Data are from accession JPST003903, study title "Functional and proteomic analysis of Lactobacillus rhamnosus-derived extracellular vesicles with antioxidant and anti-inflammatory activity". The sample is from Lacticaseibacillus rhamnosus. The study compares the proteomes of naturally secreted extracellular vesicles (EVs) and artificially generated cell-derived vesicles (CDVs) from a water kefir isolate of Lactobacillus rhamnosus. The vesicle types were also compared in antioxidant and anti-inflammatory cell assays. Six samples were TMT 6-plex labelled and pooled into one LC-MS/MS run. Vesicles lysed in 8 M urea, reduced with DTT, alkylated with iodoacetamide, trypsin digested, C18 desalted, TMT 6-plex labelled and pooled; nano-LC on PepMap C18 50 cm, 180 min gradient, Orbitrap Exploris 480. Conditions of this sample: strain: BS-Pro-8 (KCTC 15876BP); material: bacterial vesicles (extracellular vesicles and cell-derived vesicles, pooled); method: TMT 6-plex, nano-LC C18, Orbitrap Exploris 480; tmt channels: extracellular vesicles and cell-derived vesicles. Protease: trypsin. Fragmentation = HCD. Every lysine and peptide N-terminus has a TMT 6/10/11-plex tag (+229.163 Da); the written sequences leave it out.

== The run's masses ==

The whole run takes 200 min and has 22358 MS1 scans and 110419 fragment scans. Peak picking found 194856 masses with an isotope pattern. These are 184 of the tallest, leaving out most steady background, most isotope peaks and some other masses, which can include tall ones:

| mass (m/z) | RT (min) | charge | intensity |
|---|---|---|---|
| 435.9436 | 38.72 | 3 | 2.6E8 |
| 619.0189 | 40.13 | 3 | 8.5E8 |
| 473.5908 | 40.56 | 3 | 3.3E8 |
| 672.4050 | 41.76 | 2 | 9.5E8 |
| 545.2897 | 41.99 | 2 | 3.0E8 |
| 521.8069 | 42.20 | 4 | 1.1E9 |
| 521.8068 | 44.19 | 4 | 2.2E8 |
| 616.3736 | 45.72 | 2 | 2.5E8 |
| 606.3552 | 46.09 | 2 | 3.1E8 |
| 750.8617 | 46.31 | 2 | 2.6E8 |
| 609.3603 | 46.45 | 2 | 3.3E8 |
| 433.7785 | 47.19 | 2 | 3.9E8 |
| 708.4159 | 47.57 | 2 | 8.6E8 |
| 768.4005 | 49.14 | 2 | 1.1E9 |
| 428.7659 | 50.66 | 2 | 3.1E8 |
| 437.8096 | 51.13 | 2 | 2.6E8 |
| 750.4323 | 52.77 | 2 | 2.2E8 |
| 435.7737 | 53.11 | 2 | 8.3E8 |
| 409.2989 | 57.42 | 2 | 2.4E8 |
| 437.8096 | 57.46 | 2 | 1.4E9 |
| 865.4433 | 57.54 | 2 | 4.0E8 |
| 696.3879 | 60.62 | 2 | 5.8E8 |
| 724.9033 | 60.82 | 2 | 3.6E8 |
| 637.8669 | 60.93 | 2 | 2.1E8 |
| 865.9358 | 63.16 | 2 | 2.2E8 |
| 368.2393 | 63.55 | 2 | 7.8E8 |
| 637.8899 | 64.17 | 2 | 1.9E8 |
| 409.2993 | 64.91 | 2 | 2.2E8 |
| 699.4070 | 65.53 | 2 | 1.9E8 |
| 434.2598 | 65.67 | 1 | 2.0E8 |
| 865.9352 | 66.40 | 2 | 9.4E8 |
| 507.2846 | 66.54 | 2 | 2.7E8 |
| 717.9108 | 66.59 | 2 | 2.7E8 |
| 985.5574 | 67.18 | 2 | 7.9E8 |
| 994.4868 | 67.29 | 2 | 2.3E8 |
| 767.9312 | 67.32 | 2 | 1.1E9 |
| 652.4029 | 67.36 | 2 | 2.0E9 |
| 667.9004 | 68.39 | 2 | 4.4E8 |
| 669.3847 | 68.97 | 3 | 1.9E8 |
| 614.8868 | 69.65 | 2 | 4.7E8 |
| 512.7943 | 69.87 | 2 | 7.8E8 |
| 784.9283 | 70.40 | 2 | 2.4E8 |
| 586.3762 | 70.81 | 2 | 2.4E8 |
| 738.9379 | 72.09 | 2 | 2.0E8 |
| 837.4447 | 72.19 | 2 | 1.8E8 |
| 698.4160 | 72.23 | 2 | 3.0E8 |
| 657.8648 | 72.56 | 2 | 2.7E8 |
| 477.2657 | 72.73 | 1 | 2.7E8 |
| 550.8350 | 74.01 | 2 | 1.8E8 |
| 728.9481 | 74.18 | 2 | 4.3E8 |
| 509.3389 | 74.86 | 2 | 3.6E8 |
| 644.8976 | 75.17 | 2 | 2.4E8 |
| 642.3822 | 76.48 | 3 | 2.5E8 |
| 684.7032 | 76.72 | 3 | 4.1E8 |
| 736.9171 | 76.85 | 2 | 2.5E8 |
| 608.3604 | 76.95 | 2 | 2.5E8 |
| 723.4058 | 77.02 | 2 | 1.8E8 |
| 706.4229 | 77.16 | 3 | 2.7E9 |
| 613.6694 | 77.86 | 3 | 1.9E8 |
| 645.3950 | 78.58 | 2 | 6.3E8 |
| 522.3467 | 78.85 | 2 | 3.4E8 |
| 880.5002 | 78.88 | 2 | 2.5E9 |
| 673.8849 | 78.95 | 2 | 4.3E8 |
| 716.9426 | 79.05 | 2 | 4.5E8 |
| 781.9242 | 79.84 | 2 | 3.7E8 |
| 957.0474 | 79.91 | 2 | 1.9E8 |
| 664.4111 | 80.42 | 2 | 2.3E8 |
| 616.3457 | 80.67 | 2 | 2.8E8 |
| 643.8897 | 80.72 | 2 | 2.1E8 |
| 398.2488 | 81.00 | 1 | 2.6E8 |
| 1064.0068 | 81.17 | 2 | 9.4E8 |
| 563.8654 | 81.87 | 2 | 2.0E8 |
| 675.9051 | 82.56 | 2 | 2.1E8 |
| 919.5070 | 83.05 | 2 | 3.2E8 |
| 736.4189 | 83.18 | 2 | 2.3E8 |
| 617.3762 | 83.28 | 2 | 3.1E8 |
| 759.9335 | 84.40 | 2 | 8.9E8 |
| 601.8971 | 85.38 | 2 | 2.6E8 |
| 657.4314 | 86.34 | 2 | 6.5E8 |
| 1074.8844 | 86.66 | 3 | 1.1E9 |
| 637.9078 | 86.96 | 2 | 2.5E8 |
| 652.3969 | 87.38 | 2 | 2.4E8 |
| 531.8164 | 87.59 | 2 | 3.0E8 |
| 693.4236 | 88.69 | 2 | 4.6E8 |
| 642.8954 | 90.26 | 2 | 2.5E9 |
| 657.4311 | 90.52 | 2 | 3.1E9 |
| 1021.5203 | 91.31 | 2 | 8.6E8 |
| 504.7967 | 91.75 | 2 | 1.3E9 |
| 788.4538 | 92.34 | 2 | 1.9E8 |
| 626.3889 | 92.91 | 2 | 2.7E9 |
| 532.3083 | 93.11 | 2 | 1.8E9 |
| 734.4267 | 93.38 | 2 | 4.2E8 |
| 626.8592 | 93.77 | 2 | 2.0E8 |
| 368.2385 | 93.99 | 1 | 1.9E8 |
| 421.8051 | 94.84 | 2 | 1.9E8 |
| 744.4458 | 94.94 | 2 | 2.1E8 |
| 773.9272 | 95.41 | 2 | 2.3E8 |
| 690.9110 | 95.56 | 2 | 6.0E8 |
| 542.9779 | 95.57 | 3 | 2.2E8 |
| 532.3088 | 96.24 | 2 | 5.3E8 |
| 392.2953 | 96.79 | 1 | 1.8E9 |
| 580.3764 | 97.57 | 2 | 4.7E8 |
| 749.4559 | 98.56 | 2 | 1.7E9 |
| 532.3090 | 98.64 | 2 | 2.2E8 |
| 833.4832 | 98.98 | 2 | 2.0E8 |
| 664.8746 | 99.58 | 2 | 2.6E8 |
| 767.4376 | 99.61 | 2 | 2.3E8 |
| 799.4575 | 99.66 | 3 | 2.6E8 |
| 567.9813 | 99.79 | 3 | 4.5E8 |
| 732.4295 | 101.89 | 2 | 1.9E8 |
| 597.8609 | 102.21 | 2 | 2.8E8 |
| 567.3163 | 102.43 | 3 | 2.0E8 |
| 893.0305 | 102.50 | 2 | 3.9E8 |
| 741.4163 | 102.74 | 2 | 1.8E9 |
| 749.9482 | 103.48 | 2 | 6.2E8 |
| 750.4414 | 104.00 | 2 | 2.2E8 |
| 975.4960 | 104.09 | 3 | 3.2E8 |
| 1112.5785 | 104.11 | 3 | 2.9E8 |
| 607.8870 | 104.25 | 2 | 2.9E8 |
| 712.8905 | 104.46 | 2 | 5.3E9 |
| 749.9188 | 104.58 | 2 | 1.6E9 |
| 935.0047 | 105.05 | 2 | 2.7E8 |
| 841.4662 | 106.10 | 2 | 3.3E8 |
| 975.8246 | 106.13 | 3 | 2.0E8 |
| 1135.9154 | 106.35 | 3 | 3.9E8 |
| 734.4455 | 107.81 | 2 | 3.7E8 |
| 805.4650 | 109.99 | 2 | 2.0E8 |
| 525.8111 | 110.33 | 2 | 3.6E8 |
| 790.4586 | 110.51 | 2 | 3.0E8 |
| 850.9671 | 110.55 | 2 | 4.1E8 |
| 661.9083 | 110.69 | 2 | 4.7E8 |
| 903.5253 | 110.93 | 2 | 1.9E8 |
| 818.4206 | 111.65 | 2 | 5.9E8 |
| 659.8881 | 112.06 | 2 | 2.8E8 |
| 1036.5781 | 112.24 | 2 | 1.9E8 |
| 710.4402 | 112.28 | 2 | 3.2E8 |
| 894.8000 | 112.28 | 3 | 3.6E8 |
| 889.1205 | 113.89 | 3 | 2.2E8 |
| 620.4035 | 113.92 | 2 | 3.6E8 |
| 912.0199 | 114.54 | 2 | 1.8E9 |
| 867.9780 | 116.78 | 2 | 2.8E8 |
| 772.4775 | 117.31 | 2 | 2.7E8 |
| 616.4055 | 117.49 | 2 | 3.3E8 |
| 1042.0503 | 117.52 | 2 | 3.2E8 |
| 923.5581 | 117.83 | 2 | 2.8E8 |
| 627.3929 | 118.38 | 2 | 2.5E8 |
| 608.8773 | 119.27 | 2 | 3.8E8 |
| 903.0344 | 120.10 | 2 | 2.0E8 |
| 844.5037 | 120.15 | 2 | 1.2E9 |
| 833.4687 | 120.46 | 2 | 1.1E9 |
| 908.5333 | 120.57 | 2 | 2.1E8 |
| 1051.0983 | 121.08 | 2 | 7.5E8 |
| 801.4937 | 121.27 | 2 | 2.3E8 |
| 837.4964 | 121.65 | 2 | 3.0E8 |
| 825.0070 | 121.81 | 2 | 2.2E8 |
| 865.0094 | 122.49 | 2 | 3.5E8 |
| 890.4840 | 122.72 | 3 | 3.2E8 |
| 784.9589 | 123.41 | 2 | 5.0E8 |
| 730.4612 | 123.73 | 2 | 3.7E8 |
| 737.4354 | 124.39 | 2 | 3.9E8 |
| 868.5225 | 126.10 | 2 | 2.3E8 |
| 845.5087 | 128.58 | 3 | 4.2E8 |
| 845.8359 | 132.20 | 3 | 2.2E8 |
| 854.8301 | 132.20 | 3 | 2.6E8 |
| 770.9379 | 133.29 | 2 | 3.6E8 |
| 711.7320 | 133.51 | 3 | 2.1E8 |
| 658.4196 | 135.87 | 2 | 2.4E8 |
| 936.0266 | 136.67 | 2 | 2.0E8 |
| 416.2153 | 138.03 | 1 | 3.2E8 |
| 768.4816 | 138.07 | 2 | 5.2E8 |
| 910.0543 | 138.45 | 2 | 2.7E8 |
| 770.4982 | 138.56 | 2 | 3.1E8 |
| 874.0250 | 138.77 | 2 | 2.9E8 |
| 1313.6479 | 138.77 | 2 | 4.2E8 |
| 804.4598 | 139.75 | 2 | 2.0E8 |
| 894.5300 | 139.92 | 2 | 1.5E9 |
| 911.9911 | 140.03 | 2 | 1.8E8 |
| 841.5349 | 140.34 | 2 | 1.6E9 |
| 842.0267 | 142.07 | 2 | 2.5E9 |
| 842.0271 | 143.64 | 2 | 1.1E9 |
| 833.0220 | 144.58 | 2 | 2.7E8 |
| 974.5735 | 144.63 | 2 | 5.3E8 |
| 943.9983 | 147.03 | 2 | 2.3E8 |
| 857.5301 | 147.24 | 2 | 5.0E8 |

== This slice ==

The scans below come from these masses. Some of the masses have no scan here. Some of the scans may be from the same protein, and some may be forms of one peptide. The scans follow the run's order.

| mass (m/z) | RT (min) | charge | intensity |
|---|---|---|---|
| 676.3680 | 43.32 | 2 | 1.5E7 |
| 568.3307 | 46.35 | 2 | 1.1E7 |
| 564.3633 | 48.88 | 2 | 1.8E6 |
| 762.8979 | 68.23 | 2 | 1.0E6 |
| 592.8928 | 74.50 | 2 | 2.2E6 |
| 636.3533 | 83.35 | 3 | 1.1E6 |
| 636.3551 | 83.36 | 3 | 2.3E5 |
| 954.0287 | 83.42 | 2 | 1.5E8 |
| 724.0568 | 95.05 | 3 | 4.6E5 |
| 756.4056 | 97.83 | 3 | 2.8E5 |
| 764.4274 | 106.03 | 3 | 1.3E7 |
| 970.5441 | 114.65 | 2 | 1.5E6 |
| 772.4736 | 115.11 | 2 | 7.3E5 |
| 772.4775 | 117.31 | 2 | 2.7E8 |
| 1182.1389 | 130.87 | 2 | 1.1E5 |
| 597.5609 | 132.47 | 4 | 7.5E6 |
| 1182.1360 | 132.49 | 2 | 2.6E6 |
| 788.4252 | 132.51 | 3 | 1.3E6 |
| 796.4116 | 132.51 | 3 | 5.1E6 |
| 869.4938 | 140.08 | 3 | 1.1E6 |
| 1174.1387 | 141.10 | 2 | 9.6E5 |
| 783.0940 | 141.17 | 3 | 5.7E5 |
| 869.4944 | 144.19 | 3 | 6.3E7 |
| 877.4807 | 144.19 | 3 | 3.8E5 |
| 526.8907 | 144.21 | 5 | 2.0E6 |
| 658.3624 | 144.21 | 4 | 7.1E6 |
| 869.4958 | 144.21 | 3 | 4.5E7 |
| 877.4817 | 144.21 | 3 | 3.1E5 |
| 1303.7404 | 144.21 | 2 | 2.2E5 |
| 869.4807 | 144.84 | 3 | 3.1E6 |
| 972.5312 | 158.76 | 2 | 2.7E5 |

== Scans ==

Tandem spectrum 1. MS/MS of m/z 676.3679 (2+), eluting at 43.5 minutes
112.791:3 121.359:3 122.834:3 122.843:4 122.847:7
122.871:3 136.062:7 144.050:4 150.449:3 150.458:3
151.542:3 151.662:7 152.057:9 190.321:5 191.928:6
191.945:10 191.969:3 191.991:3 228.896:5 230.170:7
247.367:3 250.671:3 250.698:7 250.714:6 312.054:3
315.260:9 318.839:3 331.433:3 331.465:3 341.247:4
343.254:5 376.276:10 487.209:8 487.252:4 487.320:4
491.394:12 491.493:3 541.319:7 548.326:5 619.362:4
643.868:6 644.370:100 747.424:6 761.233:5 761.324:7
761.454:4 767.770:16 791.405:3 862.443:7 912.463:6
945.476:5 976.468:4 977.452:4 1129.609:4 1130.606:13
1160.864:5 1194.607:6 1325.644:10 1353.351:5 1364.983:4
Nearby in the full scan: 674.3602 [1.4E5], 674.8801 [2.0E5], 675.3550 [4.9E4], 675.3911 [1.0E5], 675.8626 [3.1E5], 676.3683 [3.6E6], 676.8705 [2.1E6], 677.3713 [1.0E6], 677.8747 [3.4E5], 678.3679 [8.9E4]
Leading candidate: IM[Oxidation]DQAGDK
Estimated confidence: probable, 90%
Also possible: none
Source protein: Phosphoglycerate kinase (pgk, A0A0E3D3P6)
Matched peaks: 230.17: tag ion, 315.26: a1, 343.25: b1, 376.28: y1, 541.32: b3-CH4SO, 548.33: y3, 619.36: y4, 644.37: parent-CH4SO++, 747.42: y5, 862.44: y6, 912.46: b7-CH4SO, 976.47: b7

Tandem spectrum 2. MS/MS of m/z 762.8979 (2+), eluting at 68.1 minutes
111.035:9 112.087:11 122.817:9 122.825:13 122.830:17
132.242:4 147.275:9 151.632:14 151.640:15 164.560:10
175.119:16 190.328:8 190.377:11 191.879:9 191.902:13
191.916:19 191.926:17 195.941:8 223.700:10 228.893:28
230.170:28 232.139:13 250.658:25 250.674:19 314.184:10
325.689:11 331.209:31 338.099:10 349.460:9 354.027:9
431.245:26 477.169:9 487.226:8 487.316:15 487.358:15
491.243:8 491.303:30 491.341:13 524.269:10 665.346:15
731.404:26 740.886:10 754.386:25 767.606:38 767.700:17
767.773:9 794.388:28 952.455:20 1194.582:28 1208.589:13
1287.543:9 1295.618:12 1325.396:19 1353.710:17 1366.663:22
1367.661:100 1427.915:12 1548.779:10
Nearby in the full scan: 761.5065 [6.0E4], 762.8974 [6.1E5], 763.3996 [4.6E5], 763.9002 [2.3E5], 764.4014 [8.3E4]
Leading candidate: SNYAEGTLEVGR
Estimated confidence: secure, 99%
Also possible: none
Source protein: Phosphoglycerate kinase (pgk, A0A0E3D3P6)
Matched peaks: 112.09: immonium R-NH3, 175.12: y1, 230.17: tag ion, 232.14: y2, 314.18: y3-NH3, 331.21: y3, 431.25: b2, 665.35: b4, 731.40: y7, 754.39: parent-NH3++, 794.39: b5, 952.46: b7, 1194.58: b9, 1208.59: y11

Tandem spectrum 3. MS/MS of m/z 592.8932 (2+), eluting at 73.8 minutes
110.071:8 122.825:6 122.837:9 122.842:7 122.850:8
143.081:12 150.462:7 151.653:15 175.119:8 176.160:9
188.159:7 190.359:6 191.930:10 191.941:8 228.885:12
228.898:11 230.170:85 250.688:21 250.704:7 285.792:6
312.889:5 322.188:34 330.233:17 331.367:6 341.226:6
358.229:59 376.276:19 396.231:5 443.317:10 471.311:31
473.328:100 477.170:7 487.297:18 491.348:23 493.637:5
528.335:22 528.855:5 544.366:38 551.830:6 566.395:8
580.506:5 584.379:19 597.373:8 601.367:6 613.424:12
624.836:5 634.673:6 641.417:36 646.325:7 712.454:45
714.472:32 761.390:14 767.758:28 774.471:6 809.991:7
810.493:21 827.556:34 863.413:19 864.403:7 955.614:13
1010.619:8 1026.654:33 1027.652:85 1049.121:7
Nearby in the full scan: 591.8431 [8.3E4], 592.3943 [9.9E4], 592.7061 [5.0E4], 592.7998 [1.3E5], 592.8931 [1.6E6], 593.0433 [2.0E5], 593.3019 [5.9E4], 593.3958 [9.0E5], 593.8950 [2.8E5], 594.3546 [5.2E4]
Leading candidate: QLGIAPK
Estimated confidence: secure, 99%
Also possible: none
Source protein: Phosphoglycerate kinase (pgk, A0A0E3D3P6)
Matched peaks: 230.17: tag ion, 330.23: a1, 358.23: b1, 376.28: y1, 443.32: a2, 471.31: b2, 473.33: y2, 528.34: b3, 544.37: y3, 584.38: parent-NH3++, 613.42: a4, 641.42: b4, 712.45: b5, 714.47: y5, 827.56: y6

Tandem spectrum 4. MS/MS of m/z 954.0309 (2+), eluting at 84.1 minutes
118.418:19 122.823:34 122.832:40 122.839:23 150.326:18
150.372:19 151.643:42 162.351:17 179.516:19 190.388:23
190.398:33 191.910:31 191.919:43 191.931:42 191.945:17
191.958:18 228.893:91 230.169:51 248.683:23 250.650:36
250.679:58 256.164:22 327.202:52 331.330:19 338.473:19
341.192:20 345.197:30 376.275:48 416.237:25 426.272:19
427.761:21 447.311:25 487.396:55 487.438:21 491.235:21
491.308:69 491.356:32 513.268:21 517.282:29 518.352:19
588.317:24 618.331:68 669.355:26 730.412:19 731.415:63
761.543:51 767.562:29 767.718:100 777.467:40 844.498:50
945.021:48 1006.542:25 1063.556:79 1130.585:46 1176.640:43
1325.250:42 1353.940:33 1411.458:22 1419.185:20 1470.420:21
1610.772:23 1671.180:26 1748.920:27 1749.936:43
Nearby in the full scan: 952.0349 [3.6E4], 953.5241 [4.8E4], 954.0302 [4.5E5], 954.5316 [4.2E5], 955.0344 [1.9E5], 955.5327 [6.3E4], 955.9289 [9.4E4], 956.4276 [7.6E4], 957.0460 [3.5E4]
Leading candidate: DATTIIGGGDSTAAAK
Estimated confidence: secure, 99%
Also possible: none
Source protein: Phosphoglycerate kinase (pgk, A0A0E3D3P6)
Matched peaks: 230.17: tag ion, 345.20: b1, 376.28: y1, 416.24: b2, 447.31: y2, 517.28: b3, 518.35: y3, 618.33: b4, 731.42: b5, 777.47: y6, 844.50: b6, 945.02: parent-H2O++, 1006.54: y9, 1063.56: y10, 1130.59: b10, 1176.64: y11

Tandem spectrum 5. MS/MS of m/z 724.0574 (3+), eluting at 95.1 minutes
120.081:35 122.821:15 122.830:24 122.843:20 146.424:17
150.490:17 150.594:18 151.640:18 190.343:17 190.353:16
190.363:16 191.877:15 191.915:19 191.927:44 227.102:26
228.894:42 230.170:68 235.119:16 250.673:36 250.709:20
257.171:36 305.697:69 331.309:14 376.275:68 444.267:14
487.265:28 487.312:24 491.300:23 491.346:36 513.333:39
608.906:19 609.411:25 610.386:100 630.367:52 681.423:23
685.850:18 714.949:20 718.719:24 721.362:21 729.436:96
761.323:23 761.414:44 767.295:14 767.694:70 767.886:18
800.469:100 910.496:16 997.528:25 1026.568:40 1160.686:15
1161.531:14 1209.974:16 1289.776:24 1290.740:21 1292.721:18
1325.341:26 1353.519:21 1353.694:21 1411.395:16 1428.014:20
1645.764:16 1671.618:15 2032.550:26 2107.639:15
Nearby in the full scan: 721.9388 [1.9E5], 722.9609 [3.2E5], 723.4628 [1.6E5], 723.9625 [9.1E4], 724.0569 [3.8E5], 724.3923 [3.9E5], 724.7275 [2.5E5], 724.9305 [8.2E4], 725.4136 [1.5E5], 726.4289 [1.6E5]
Leading candidate: VDSVVAPEFSNDAPHK
Estimated confidence: secure, 99%
Also possible: none
Source protein: Phosphoglycerate kinase (pgk, A0A0E3D3P6)
Matched peaks: 120.08: immonium F, 230.17: tag ion, 257.17: y2++, 305.70: y3++, 376.28: y1, 444.27: b2, 513.33: y2, 610.39: y3, 630.37: b4, 681.42: y4, 685.85: y10++, 721.36: y11++, 729.44: b5, 800.47: b6, 910.50: y6, 997.53: y7, 1026.57: b8

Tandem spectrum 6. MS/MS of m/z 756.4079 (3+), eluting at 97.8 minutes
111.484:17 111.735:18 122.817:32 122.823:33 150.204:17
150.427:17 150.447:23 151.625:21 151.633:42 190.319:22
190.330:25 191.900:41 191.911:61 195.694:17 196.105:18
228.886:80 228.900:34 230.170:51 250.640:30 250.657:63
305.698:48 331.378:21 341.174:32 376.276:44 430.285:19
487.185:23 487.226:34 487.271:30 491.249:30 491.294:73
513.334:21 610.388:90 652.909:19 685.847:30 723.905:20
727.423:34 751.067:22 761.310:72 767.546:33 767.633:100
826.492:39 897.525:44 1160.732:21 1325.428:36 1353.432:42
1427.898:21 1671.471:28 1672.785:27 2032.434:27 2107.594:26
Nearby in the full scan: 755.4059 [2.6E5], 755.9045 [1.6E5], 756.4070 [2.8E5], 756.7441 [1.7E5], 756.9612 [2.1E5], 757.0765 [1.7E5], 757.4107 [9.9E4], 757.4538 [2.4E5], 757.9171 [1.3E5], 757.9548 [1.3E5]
Compared with scan 5, this peptide measures about 97.05 Da heavier. Recurring here: that scan's y1, y2, y3, y3++ and y10++. Moved by the same mass: scan 5's b4 to 727.42 (b5 here), b5 to 826.49 (b6 here), b6 to 897.53 (b7 here).
Leading candidate: PVDSVVAPEFSNDAPHK
Estimated confidence: probable, 90%
Also possible: none
Source protein: Phosphoglycerate kinase (pgk, A0A0E3D3P6)
Matched peaks: 230.17: tag ion, 305.70: y3++, 376.28: y1, 513.33: y2, 610.39: y3, 685.85: y10++, 727.42: b5, 826.49: b6, 897.53: b7

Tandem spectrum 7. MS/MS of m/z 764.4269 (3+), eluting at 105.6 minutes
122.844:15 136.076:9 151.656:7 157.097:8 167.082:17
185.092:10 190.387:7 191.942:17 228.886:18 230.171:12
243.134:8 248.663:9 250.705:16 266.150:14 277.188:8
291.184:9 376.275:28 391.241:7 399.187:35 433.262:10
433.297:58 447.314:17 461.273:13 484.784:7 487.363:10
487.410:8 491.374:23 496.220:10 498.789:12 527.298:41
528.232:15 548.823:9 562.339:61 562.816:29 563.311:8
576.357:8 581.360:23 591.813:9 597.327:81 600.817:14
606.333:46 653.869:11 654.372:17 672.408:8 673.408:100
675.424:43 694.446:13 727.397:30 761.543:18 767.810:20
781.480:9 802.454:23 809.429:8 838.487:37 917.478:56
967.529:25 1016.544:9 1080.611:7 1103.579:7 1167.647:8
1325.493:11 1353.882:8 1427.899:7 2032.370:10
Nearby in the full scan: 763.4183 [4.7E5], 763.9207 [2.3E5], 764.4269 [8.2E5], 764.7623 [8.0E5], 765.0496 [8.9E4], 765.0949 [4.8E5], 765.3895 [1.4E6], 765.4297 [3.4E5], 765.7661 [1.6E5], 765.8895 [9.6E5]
Leading candidate: ITHISTGGGASLEYLEGK
Estimated confidence: secure, 99%
Also possible: none
Source protein: Phosphoglycerate kinase (pgk, A0A0E3D3P6)
Matched peaks: 136.08: immonium Y, 230.17: tag ion, 243.13: int LE, 291.18: b3++, 376.28: y1, 391.24: b5++, 433.30: y2, 461.27: b7-H2O++, 498.79: b8++, 527.30: b9++, 562.34: y3, 562.82: b10++, 581.36: b3, 597.33: b11-H2O++, 606.33: b11++, 653.87: b12-H2O++, 654.37: b12-H2O++ 13C, 675.42: y4, 694.45: b4, 727.40: b13++, 781.48: b5, 838.49: y5, 967.53: y6, 1080.61: y7, 1167.65: y8

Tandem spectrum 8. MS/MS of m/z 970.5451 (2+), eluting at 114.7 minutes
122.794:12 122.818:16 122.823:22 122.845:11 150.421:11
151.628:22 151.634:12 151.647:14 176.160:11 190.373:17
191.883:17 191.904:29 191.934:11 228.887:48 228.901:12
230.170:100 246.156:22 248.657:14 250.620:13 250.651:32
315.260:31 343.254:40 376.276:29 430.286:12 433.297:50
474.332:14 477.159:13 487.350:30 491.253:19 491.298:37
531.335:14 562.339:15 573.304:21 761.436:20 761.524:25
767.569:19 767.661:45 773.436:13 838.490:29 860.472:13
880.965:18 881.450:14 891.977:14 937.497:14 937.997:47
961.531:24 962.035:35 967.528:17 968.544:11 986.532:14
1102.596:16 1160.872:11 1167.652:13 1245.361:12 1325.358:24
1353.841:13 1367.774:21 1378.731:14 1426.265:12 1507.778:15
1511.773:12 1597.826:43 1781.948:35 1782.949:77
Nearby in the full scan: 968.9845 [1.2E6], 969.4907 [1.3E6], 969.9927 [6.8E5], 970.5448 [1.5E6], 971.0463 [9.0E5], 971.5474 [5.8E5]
Relative to scan 7, the neutral mass is about 351.18 Da lighter. Recurring here: that scan's y1, y2, y3, y5, y6 and y8. Shifted by that mass: that scan's b4 to 343.25 (b1 here), b5 to 430.29 (b2 here).
Leading candidate: ISTGGGASLEYLEGK
Estimated confidence: secure, 99%
Also possible: none
Source protein: Phosphoglycerate kinase (pgk, A0A0E3D3P6)
Matched peaks: 230.17: tag ion, 315.26: a1, 343.25: b1, 376.28: y1, 430.29: b2, 433.30: y2, 531.34: b3, 562.34: y3, 773.44: b7, 838.49: y5, 860.47: b8, 961.53: parent-H2O++, 962.04: parent-NH3++, 967.53: y6, 1102.60: b10, 1167.65: y8, 1378.73: b12, 1507.78: b13, 1597.83: y14

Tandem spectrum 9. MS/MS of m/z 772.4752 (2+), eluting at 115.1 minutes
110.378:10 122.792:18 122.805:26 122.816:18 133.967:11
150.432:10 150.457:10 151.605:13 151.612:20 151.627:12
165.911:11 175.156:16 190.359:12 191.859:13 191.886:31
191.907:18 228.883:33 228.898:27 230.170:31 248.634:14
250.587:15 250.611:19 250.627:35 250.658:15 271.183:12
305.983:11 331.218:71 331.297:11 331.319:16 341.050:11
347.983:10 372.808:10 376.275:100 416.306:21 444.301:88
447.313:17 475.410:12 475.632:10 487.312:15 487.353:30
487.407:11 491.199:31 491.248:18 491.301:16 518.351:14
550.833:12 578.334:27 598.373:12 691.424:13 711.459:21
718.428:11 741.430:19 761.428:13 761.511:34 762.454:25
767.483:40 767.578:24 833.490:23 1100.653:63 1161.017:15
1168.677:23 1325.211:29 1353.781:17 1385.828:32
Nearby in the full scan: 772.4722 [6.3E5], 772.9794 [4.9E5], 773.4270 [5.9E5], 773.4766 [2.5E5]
Leading candidate: TLPGIAAISDK
Estimated confidence: secure, 99%
Also possible: none
Source protein: Phosphoglycerate kinase (pgk, A0A0E3D3P6)
Matched peaks: 230.17: tag ion, 331.22: b1, 376.28: y1, 416.31: a2, 444.30: b2, 491.30: y2, 550.83: y9++, 578.33: y3, 598.37: b4, 691.42: y4, 711.46: b5, 762.45: y5, 833.49: y6, 1100.65: y9, 1168.68: b10

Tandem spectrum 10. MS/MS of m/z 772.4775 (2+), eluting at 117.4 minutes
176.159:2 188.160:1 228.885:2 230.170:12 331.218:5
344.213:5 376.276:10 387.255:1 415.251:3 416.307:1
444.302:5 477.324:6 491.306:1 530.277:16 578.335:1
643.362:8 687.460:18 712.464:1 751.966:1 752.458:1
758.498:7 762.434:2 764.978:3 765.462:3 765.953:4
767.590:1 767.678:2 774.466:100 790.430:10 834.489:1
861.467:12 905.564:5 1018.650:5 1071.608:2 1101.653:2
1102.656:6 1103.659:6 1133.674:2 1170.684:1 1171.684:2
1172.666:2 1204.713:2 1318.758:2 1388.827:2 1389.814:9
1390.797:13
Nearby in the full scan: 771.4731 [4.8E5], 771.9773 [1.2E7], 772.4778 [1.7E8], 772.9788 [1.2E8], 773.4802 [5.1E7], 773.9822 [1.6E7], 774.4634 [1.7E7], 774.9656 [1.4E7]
Same precursor as scan 9, but 2 min later. The peaks in common include that scan's b1, b2, y1, y2 and y3.
Leading candidate: TLPGIAAISDK
Estimated confidence: probable, 90%
Also possible: none
Source protein: Phosphoglycerate kinase (pgk, A0A0E3D3P6)
Matched peaks: 230.17: tag ion, 331.22: b1, 376.28: y1, 416.31: a2, 444.30: b2, 491.31: y2, 578.34: y3

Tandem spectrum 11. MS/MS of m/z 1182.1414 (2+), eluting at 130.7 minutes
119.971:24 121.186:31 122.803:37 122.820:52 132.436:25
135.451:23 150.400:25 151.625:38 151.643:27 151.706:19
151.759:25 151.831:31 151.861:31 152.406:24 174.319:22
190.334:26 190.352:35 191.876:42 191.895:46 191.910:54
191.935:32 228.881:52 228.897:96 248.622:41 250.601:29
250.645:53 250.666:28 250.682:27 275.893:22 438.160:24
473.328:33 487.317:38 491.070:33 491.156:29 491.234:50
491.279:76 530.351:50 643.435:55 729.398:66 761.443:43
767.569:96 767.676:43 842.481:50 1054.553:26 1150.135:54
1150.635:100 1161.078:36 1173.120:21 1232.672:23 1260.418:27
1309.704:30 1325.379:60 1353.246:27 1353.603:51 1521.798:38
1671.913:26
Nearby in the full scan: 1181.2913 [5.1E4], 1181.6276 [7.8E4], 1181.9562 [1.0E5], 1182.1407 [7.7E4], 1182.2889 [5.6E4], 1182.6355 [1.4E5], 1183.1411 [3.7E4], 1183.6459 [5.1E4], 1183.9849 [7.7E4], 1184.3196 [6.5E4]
Leading candidate: VVEGDIPDGYM[Oxidation]ALDIGPK
Estimated confidence: probable, 90%
Also possible: none
Source protein: Phosphoglycerate kinase (pgk, A0A0E3D3P6)
Matched peaks: 473.33: y2, 530.35: y3, 643.44: y4, 729.40: b5, 842.48: b6, 1054.55: b8, 1150.14: parent-CH4SO++, 1150.64: parent-CH4SO++ 13C, 1173.12: parent-H2O++, 1309.70: y10

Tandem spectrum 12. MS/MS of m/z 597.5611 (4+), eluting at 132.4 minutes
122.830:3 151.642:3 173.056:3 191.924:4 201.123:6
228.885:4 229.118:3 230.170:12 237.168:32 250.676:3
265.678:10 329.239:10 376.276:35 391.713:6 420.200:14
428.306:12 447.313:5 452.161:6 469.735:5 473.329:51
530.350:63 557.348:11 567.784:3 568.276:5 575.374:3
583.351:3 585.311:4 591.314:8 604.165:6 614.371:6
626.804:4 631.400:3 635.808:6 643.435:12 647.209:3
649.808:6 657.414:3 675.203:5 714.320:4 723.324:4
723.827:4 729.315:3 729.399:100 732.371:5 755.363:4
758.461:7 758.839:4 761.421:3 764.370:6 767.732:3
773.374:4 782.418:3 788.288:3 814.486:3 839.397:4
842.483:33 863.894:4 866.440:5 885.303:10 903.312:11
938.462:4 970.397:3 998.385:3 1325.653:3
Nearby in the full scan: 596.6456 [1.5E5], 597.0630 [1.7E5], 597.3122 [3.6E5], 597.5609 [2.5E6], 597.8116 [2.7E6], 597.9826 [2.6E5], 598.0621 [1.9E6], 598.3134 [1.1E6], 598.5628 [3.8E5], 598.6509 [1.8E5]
Relative to scan 11, the neutral mass is about 23.95 Da heavier. Shared peaks include that scan's b5, b6, y2, y3 and y4.
Leading candidate: VVEGDIPDGYM[Oxidation]ALDIGPK + an aluminium ion in place of three protons (+23.958 Da) (site open)
Estimated confidence: probable, 90%
Also possible: none
Source protein: Phosphoglycerate kinase (pgk, A0A0E3D3P6)
Matched peaks: 173.06: int GD, 201.12: int VE-CO, 229.12: int VE, 230.17: tag ion, 237.17: y2++, 265.68: y3++, 329.24: b1, 376.28: y1, 391.71: y5++, 428.31: b2, 473.33: y2, 530.35: y3, 557.35: b3, 614.37: b4, 643.44: y4, 729.40: b5, 764.37: y12-H2O++, 773.37: y12++, 782.42: y5, 814.49: a6, 842.48: b6

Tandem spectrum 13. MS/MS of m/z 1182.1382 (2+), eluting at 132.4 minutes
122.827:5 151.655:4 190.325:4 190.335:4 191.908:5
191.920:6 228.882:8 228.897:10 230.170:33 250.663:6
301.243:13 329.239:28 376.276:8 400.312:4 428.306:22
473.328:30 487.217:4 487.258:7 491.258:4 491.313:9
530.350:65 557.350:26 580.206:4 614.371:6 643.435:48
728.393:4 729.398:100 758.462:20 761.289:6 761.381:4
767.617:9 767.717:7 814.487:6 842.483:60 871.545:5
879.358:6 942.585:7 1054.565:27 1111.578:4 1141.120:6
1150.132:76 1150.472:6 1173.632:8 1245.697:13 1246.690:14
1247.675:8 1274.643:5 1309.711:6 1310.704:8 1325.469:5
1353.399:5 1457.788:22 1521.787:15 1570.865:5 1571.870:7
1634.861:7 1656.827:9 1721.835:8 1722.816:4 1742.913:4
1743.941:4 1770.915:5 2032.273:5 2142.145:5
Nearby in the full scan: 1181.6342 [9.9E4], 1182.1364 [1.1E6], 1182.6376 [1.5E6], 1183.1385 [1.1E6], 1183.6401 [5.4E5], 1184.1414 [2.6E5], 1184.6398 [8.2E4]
The same precursor as scan 11, but 2 min later. Shared peaks include scan 11's b5, b6, b8, y2, y3, y4 and y10.
Leading candidate: VVEGDIPDGYM[Oxidation]ALDIGPK
Estimated confidence: secure, 99%
Also possible: none
Source protein: Phosphoglycerate kinase (pgk, A0A0E3D3P6)
Matched peaks: 230.17: tag ion, 301.24: a1, 329.24: b1, 376.28: y1, 400.31: a2, 428.31: b2, 473.33: y2, 530.35: y3, 557.35: b3, 580.21: int PDGYM[Oxidation], 614.37: b4, 643.44: y4, 729.40: b5, 758.46: y5, 814.49: a6, 842.48: b6, 871.55: y6, 942.59: y7, 1054.57: b8, 1111.58: b9, 1150.13: parent-CH4SO++, 1245.70: y10-CH4SO, 1246.69: y10-CH4SO 13C, 1274.64: b10, 1309.71: y10, 1310.70: y10 13C, 1457.79: y12-CH4SO, 1521.79: y12, 1570.87: y13-CH4SO, 1571.87: y13-CH4SO 13C, 1634.86: y13, 1656.83: b14-CH4SO, 1742.91: y15-CH4SO

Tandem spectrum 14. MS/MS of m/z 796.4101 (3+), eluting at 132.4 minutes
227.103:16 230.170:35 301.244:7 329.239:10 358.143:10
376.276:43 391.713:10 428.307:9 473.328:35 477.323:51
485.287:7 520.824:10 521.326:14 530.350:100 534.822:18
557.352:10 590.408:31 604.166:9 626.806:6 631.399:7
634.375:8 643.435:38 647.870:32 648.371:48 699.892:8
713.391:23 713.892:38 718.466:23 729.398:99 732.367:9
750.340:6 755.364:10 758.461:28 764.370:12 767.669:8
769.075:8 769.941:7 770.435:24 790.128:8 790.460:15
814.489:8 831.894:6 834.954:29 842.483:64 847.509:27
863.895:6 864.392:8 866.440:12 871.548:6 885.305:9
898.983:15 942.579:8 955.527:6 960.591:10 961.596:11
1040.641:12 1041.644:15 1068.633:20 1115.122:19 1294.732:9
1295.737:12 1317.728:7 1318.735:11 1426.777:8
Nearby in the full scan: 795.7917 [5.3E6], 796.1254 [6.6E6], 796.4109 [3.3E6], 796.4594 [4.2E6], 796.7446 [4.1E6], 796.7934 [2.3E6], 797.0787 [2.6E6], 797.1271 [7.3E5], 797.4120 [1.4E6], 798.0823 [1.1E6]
Same neutral mass and time as scan 12, whose b2, b3, b5, b6, y2, y3, y4 and y5++ recur. So it is probably the same peptide, although on its own this scan gives no match.
Leading candidate: no peptide assigned

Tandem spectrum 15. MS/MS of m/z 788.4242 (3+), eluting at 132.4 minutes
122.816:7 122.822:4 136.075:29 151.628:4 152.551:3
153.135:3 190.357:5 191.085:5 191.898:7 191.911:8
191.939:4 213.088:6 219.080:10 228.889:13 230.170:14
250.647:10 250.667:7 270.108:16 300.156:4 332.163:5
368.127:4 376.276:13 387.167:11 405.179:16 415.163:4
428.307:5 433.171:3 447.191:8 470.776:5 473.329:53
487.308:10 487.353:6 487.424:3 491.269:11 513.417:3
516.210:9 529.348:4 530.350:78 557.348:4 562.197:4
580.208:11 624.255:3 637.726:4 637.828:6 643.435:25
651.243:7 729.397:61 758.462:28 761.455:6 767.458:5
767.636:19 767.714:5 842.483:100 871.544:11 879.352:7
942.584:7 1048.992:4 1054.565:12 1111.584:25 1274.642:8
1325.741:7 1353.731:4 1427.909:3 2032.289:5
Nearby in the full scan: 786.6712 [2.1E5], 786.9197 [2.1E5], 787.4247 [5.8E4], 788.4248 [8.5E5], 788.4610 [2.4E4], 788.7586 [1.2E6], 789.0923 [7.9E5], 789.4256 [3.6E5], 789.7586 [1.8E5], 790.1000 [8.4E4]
Same neutral mass as scan 13, in a different charge state and at about the same time. The peaks in common include scan 13's b10, y1, y2, y3, y4, y5, y6 and y7.
Leading candidate: VVEGDIPDGYM[Oxidation]ALDIGPK
Estimated confidence: secure, 99%
Also possible: none
Source protein: Phosphoglycerate kinase (pgk, A0A0E3D3P6)
Matched peaks: 136.08: immonium Y, 191.09: int M[Oxidation]A-CO, 213.09: int PD, 219.08: int M[Oxidation]A, 230.17: tag ion, 270.11: int PDG, 300.16: int ALD, 332.16: int M[Oxidation]AL, 368.13: int GYM[Oxidation], 376.28: y1, 428.31: b2, 433.17: int PDGY, 447.19: int M[Oxidation]ALD, 473.33: y2, 530.35: y3, 557.35: b3, 580.21: int PDGYM[Oxidation], 643.44: y4, 651.24: int PDGYM[Oxidation]A, 729.40: b5, 758.46: y5, 842.48: b6, 871.54: y6, 942.58: y7, 1054.57: b8, 1111.58: b9, 1274.64: b10

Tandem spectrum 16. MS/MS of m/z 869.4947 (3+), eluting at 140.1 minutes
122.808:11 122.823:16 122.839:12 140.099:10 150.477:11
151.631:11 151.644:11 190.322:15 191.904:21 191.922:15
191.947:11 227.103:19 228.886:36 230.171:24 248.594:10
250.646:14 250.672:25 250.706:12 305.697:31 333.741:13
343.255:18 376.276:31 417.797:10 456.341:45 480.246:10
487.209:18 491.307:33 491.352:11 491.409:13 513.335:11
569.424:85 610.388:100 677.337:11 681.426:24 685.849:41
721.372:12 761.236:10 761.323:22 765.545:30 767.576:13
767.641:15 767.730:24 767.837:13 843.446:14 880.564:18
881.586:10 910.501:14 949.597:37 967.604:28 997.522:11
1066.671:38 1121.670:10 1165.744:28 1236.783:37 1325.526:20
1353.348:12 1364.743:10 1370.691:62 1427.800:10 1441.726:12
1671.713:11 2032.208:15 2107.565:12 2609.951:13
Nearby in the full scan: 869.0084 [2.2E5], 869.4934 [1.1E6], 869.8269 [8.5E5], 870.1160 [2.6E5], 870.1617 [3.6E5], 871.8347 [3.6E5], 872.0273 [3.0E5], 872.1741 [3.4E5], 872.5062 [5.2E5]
Relative to scan 6, the neutral mass is about 339.26 Da heavier. Recurring here: that scan's y1, y2, y3, y3++ and y10++. Shifted by that mass: scan 6's b5 to 1066.67 (b8 here), b6 to 1165.74 (b9 here), b7 to 1236.78 (b10 here).
Leading candidate: LLLPVDSVVAPEFSNDAPHK
Estimated confidence: secure, 99%
Also possible: none
Source protein: Phosphoglycerate kinase (pgk, A0A0E3D3P6)
Matched peaks: 227.10: int PE, 230.17: tag ion, 305.70: y3++, 343.26: b1, 376.28: y1, 456.34: b2, 513.34: y2, 569.42: b3, 610.39: y3, 677.34: y10-NH3++, 681.43: y4, 685.85: y10++, 721.37: y11++, 765.55: b5, 880.56: b6, 910.50: y6, 949.60: b7-H2O, 967.60: b7, 997.52: y7, 1066.67: b8, 1165.74: b9, 1236.78: b10, 1370.69: y10, 1441.73: y11

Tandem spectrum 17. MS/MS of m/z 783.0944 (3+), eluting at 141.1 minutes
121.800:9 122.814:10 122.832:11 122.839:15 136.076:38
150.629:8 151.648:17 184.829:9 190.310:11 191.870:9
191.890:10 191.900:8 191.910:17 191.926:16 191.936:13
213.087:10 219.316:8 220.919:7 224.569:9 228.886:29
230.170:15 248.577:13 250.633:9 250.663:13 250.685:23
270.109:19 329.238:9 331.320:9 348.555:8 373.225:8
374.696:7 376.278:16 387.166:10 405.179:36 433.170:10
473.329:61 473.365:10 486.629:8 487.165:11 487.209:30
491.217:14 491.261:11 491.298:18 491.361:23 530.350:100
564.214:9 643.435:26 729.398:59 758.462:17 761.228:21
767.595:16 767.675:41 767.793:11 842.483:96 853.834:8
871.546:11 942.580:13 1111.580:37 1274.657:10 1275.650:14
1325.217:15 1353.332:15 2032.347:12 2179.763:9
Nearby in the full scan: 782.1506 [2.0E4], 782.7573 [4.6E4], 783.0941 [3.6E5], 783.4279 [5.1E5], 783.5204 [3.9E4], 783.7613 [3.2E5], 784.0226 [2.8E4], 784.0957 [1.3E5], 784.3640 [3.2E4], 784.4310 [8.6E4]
Relative to scan 15, this peptide measures about 15.99 Da lighter. Recurring here: scan 15's b10, y1, y2, y3, y4, y5, y6 and y7.
Leading candidate: VVEGDIPDGYMALDIGPK
Estimated confidence: secure, 99%
Also possible: none
Source protein: Phosphoglycerate kinase (pgk, A0A0E3D3P6)
Matched peaks: 136.08: immonium Y, 213.09: int PD, 230.17: tag ion, 270.11: int PDG, 329.24: b1, 376.28: y1, 433.17: int PDGY, 473.33: y2, 530.35: y3, 564.21: int PDGYM, 643.44: y4, 729.40: b5, 758.46: y5, 842.48: b6, 871.55: y6, 942.58: y7, 1111.58: b9, 1274.66: b10, 1275.65: b10 13C

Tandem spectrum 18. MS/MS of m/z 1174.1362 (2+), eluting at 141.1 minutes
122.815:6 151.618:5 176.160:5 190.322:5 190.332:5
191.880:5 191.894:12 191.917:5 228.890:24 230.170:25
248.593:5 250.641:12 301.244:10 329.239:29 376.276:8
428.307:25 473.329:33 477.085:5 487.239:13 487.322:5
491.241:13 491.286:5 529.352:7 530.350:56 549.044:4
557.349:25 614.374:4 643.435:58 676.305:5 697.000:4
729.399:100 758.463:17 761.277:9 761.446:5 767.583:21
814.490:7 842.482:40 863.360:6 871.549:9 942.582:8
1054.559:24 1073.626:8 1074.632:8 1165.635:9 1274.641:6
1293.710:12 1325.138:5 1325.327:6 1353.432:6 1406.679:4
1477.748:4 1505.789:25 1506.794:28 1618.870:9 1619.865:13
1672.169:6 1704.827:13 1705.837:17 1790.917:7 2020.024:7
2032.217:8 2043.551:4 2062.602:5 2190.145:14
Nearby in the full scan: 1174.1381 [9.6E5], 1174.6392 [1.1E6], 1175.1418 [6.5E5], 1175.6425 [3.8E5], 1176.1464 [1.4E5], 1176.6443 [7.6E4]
Same neutral mass as scan 17, in a different charge state and at about the same time. Recurring here: scan 17's b10, y1, y2, y3, y4, y5, y6 and y7.
Leading candidate: VVEGDIPDGYMALDIGPK
Estimated confidence: secure, 99%
Also possible: none
Source protein: Phosphoglycerate kinase (pgk, A0A0E3D3P6)
Matched peaks: 230.17: tag ion, 301.24: a1, 329.24: b1, 376.28: y1, 428.31: b2, 473.33: y2, 529.35: a3, 530.35: y3, 557.35: b3, 614.37: b4, 643.44: y4, 729.40: b5, 758.46: y5, 814.49: a6, 842.48: b6, 871.55: y6, 942.58: y7, 1054.56: b8, 1073.63: y8, 1074.63: y8 13C, 1274.64: b10, 1293.71: y10, 1505.79: y12, 1506.79: y12 13C, 1618.87: y13, 1619.87: y13 13C, 1704.83: b14, 1705.84: b14 13C, 1790.92: y15

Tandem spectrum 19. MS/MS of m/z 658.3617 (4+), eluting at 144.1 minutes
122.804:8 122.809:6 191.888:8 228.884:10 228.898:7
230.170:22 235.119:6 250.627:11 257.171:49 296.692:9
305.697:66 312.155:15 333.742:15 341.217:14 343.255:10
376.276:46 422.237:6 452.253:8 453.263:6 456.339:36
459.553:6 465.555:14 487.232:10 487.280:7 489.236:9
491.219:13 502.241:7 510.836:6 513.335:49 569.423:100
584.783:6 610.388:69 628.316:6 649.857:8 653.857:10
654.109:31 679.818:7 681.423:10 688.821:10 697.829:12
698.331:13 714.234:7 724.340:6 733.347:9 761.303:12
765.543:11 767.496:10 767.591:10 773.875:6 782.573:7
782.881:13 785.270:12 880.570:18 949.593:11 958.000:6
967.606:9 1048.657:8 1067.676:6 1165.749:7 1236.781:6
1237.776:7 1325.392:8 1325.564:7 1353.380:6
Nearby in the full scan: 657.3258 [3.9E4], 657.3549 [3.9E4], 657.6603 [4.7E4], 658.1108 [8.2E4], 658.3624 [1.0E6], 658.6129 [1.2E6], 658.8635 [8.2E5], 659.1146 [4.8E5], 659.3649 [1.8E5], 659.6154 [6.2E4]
Compared with scan 16, this peptide measures about 23.96 Da heavier. Recurring here: scan 16's b7, b9, b10, y1, y2, y3, y3++ and y4. Shifted by that mass, divided by the ion's charge: scan 16's y10++ to 697.83, y11++ to 733.35.
Leading candidate: LLLPVDSVVAPEFSNDAPHK with an aluminium ion in place of three protons (+23.958 Da) (unlocalised)
Estimated confidence: probable, 90%
Also possible: none
Source protein: Phosphoglycerate kinase (pgk, A0A0E3D3P6)
Matched peaks: 230.17: tag ion, 235.12: int PH, 257.17: y2++, 305.70: y3++, 312.16: y6+++, 341.22: y4++, 343.26: b1, 376.28: y1, 456.34: b2, 465.56: y10+++, 489.24: y11+++, 502.24: y7-H2O++, 513.34: y2, 569.42: b3, 584.78: y8++, 610.39: y3, 653.86: parent-H2O++++, 654.11: parent-NH3++++, 681.42: y4, 688.82: y10-H2O++, 697.83: y10++, 698.33: y10++ 13C, 714.23: int PEFSND[Cation:Al], 724.34: y11-H2O++, 733.35: y11++, 765.54: b5, 773.88: y12-H2O++, 782.88: y12++, 880.57: b6, 949.59: b7-H2O, 967.61: b7, 1048.66: b8-H2O, 1165.75: b9, 1236.78: b10, 1237.78: b10 13C

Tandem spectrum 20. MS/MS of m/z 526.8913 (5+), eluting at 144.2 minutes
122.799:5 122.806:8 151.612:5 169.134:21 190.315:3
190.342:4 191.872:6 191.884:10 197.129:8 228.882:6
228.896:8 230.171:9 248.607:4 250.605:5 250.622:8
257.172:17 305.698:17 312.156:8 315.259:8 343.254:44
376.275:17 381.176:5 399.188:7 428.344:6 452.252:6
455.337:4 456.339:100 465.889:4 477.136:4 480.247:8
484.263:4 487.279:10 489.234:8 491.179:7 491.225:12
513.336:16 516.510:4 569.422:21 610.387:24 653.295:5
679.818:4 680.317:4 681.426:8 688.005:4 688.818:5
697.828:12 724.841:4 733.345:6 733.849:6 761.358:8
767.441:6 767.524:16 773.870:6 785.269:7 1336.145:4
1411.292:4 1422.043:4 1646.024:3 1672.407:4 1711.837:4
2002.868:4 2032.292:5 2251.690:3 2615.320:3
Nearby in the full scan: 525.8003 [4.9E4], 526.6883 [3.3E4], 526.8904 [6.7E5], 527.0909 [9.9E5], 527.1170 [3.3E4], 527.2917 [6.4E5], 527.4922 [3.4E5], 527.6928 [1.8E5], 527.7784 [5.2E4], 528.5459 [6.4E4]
Leading candidate: LLLPVDSVVAPEFSNDAPHK, carrying an aluminium ion in place of three protons (+23.958 Da) at an undetermined site
Estimated confidence: uncertain, 40%
Also possible: none
Source protein: Phosphoglycerate kinase (pgk, A0A0E3D3P6), if the peptide is right
Matched peaks: 169.13: int PV-CO, 197.13: int PV, 230.17: tag ion, 257.17: y2++, 305.70: y3++, 312.16: int PVD, 315.26: a1, 343.25: b1, 376.28: y1, 399.19: int PVDS, 428.34: a2, 456.34: b2, 489.23: y11+++, 513.34: y2, 569.42: b3, 610.39: y3, 681.43: y4, 688.01: y17+++, 688.82: y10-H2O++, 697.83: y10++, 733.35: y11++, 733.85: y11++ 13C, 773.87: y12-H2O++

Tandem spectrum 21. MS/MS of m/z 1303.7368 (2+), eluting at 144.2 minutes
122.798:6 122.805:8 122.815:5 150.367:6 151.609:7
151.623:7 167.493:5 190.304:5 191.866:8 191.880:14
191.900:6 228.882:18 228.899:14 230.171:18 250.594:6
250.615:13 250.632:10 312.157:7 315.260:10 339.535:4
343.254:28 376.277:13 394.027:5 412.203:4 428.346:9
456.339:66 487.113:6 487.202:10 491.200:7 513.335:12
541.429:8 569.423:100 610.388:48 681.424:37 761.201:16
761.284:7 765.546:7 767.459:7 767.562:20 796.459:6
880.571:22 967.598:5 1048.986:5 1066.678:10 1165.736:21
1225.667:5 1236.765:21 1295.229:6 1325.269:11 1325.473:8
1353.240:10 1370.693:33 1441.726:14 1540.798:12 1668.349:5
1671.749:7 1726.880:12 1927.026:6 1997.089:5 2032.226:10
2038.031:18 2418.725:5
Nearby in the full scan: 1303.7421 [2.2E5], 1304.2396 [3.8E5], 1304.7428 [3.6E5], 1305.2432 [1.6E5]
Same neutral mass as scan 16, in a different charge state, but 4 min later. The peaks in common include scan 16's b9, b10, y1, y2, y3, y4, y10 and y11.
Leading candidate: LLLPVDSVVAPEFSNDAPHK
Estimated confidence: secure, 99%
Also possible: none
Source protein: Phosphoglycerate kinase (pgk, A0A0E3D3P6)
Matched peaks: 230.17: tag ion, 312.16: int PVD, 315.26: a1, 343.25: b1, 376.28: y1, 428.35: a2, 456.34: b2, 513.34: y2, 541.43: a3, 569.42: b3, 610.39: y3, 681.42: y4, 765.55: b5, 796.46: y5, 880.57: b6, 967.60: b7, 1066.68: b8, 1165.74: b9, 1236.77: b10, 1295.23: parent-NH3++, 1370.69: y10, 1441.73: y11, 1540.80: y12, 1726.88: y14, 1997.09: b17, 2038.03: y17

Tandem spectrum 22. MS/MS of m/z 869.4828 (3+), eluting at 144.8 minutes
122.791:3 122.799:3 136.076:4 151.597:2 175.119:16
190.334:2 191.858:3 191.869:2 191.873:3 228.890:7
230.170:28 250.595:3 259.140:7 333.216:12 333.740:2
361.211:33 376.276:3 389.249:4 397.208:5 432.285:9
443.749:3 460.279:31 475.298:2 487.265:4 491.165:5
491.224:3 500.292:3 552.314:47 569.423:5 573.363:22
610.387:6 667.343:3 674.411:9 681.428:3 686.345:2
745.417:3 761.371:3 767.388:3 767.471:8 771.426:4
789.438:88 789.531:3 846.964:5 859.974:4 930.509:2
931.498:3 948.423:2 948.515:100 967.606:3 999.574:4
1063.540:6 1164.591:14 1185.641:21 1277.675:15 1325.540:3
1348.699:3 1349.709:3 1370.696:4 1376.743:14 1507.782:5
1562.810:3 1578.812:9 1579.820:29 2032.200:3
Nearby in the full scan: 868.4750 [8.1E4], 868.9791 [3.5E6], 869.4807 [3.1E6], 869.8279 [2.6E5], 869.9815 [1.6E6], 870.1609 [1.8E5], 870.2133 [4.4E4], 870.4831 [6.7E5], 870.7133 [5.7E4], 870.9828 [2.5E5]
Same neutral mass as scan 21, at another charge. Recurring here: scan 21's b3, b7, y1, y3, y4 and y10.
Leading candidate: LLLPVDSVVAPEFSNDAPHK
Estimated confidence: probable, 90%
Also possible: none
Source protein: Phosphoglycerate kinase (pgk, A0A0E3D3P6)
Matched peaks: 230.17: tag ion, 376.28: y1, 569.42: b3, 610.39: y3, 681.43: y4, 967.61: b7, 1370.70: y10
Apparently also in the isolation window: MVLTDPIADYLTR, 2+, precursor 868.98. Ions: 175.12: y1, 389.25: y3, 460.28: b2, 552.31: y4, 573.36: b3, 667.34: y5, 674.41: b4, 789.44: b5, 948.52: y8, 999.57: b7, 1063.54: y9, 1164.59: y10, 1185.64: b9, 1277.68: y11, 1348.70: b10, 1376.74: y12

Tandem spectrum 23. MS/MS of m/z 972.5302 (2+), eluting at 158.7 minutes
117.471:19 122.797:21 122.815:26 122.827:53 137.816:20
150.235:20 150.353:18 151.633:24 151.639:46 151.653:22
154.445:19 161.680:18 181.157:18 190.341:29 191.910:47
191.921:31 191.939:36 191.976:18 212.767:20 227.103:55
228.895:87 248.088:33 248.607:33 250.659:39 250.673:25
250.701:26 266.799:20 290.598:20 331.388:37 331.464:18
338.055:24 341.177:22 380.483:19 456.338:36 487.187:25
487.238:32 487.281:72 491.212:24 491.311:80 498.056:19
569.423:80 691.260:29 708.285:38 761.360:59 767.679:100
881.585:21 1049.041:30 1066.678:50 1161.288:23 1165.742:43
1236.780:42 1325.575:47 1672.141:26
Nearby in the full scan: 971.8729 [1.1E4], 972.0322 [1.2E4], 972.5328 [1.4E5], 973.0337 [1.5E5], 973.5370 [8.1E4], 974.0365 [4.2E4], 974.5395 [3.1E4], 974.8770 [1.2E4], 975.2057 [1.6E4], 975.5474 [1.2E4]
Compared with scan 21, this peptide measures about 662.41 Da lighter. The peaks in common include scan 21's b2, b3, b8, b9 and b10. Moved by the same mass: that scan's y10 to 708.29 (y6 here).
Leading candidate: LLLPVDSVVAPEFSND
Estimated confidence: favoured, 80%
Also possible: none
Source protein: Phosphoglycerate kinase (pgk, A0A0E3D3P6), if the peptide is right
Matched peaks: 248.09: y2, 456.34: b2, 569.42: b3, 691.26: y6-NH3, 708.29: y6, 1066.68: b8, 1165.74: b9, 1236.78: b10

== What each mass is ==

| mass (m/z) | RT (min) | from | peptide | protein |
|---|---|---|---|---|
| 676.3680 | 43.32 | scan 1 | IM[Oxidation]DQAGDK | pgk |
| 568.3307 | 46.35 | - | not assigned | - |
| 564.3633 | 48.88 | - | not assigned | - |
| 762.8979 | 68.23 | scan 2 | SNYAEGTLEVGR | pgk |
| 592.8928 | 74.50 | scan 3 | QLGIAPK | pgk |
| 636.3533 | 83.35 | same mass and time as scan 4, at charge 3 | DATTIIGGGDSTAAAK | pgk |
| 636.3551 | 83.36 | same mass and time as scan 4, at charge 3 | DATTIIGGGDSTAAAK | pgk |
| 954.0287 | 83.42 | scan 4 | DATTIIGGGDSTAAAK | pgk |
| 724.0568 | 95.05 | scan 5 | VDSVVAPEFSNDAPHK | pgk |
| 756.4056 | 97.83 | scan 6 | PVDSVVAPEFSNDAPHK | pgk |
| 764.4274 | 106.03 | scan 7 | ITHISTGGGASLEYLEGK | pgk |
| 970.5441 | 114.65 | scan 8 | ISTGGGASLEYLEGK | pgk |
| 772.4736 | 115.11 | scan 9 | TLPGIAAISDK | pgk |
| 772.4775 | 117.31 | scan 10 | TLPGIAAISDK | pgk |
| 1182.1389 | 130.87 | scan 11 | VVEGDIPDGYM[Oxidation]ALDIGPK | pgk |
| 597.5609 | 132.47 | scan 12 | VVEGDIPDGYM[Oxidation]ALDIGPK with an aluminium ion in place of three protons (+23.958 Da); the site is not settled | pgk |
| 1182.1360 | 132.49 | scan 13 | VVEGDIPDGYM[Oxidation]ALDIGPK | pgk |
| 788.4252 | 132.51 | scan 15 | VVEGDIPDGYM[Oxidation]ALDIGPK | pgk |
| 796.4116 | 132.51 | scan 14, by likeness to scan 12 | VVEGDIPDGYM[Oxidation]ALDIGPK and an aluminium ion in place of three protons (+23.958 Da), position not fixed by the fragments | pgk |
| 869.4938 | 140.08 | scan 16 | LLLPVDSVVAPEFSNDAPHK | pgk |
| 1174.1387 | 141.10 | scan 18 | VVEGDIPDGYMALDIGPK | pgk |
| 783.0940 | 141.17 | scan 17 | VVEGDIPDGYMALDIGPK | pgk |
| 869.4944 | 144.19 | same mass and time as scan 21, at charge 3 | LLLPVDSVVAPEFSNDAPHK | pgk |
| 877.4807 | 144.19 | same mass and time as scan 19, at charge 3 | LLLPVDSVVAPEFSNDAPHK plus an aluminium ion in place of three protons (+23.958 Da), site not determined | pgk |
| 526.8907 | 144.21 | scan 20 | LLLPVDSVVAPEFSNDAPHK + an aluminium ion in place of three protons (+23.958 Da) (site open) (only a guess) | pgk, if the peptide is right |
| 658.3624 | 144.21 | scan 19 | LLLPVDSVVAPEFSNDAPHK and an aluminium ion in place of three protons (+23.958 Da), position not fixed by the fragments | pgk |
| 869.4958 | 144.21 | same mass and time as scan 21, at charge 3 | LLLPVDSVVAPEFSNDAPHK | pgk |
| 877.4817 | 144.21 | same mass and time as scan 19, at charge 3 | LLLPVDSVVAPEFSNDAPHK with an aluminium ion in place of three protons (+23.958 Da); the site is not settled | pgk |
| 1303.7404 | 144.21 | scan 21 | LLLPVDSVVAPEFSNDAPHK | pgk |
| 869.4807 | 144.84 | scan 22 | LLLPVDSVVAPEFSNDAPHK | pgk |
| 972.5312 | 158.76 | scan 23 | LLLPVDSVVAPEFSND (uncertain) | pgk, if the peptide is right |

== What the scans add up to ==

- Scans 1, 2, 3, 4, 5, 6, 7, 8, 9, 10, 11, 12, 13, 15, 16, 17, 18, 19, 21 and 22: 11 peptides of Phosphoglycerate kinase (pgk, A0A0E3D3P6). These scans cover residues 255-300, 327-338 and 345-396 of its 396 residues. Scans 20 and 23 may belong here too.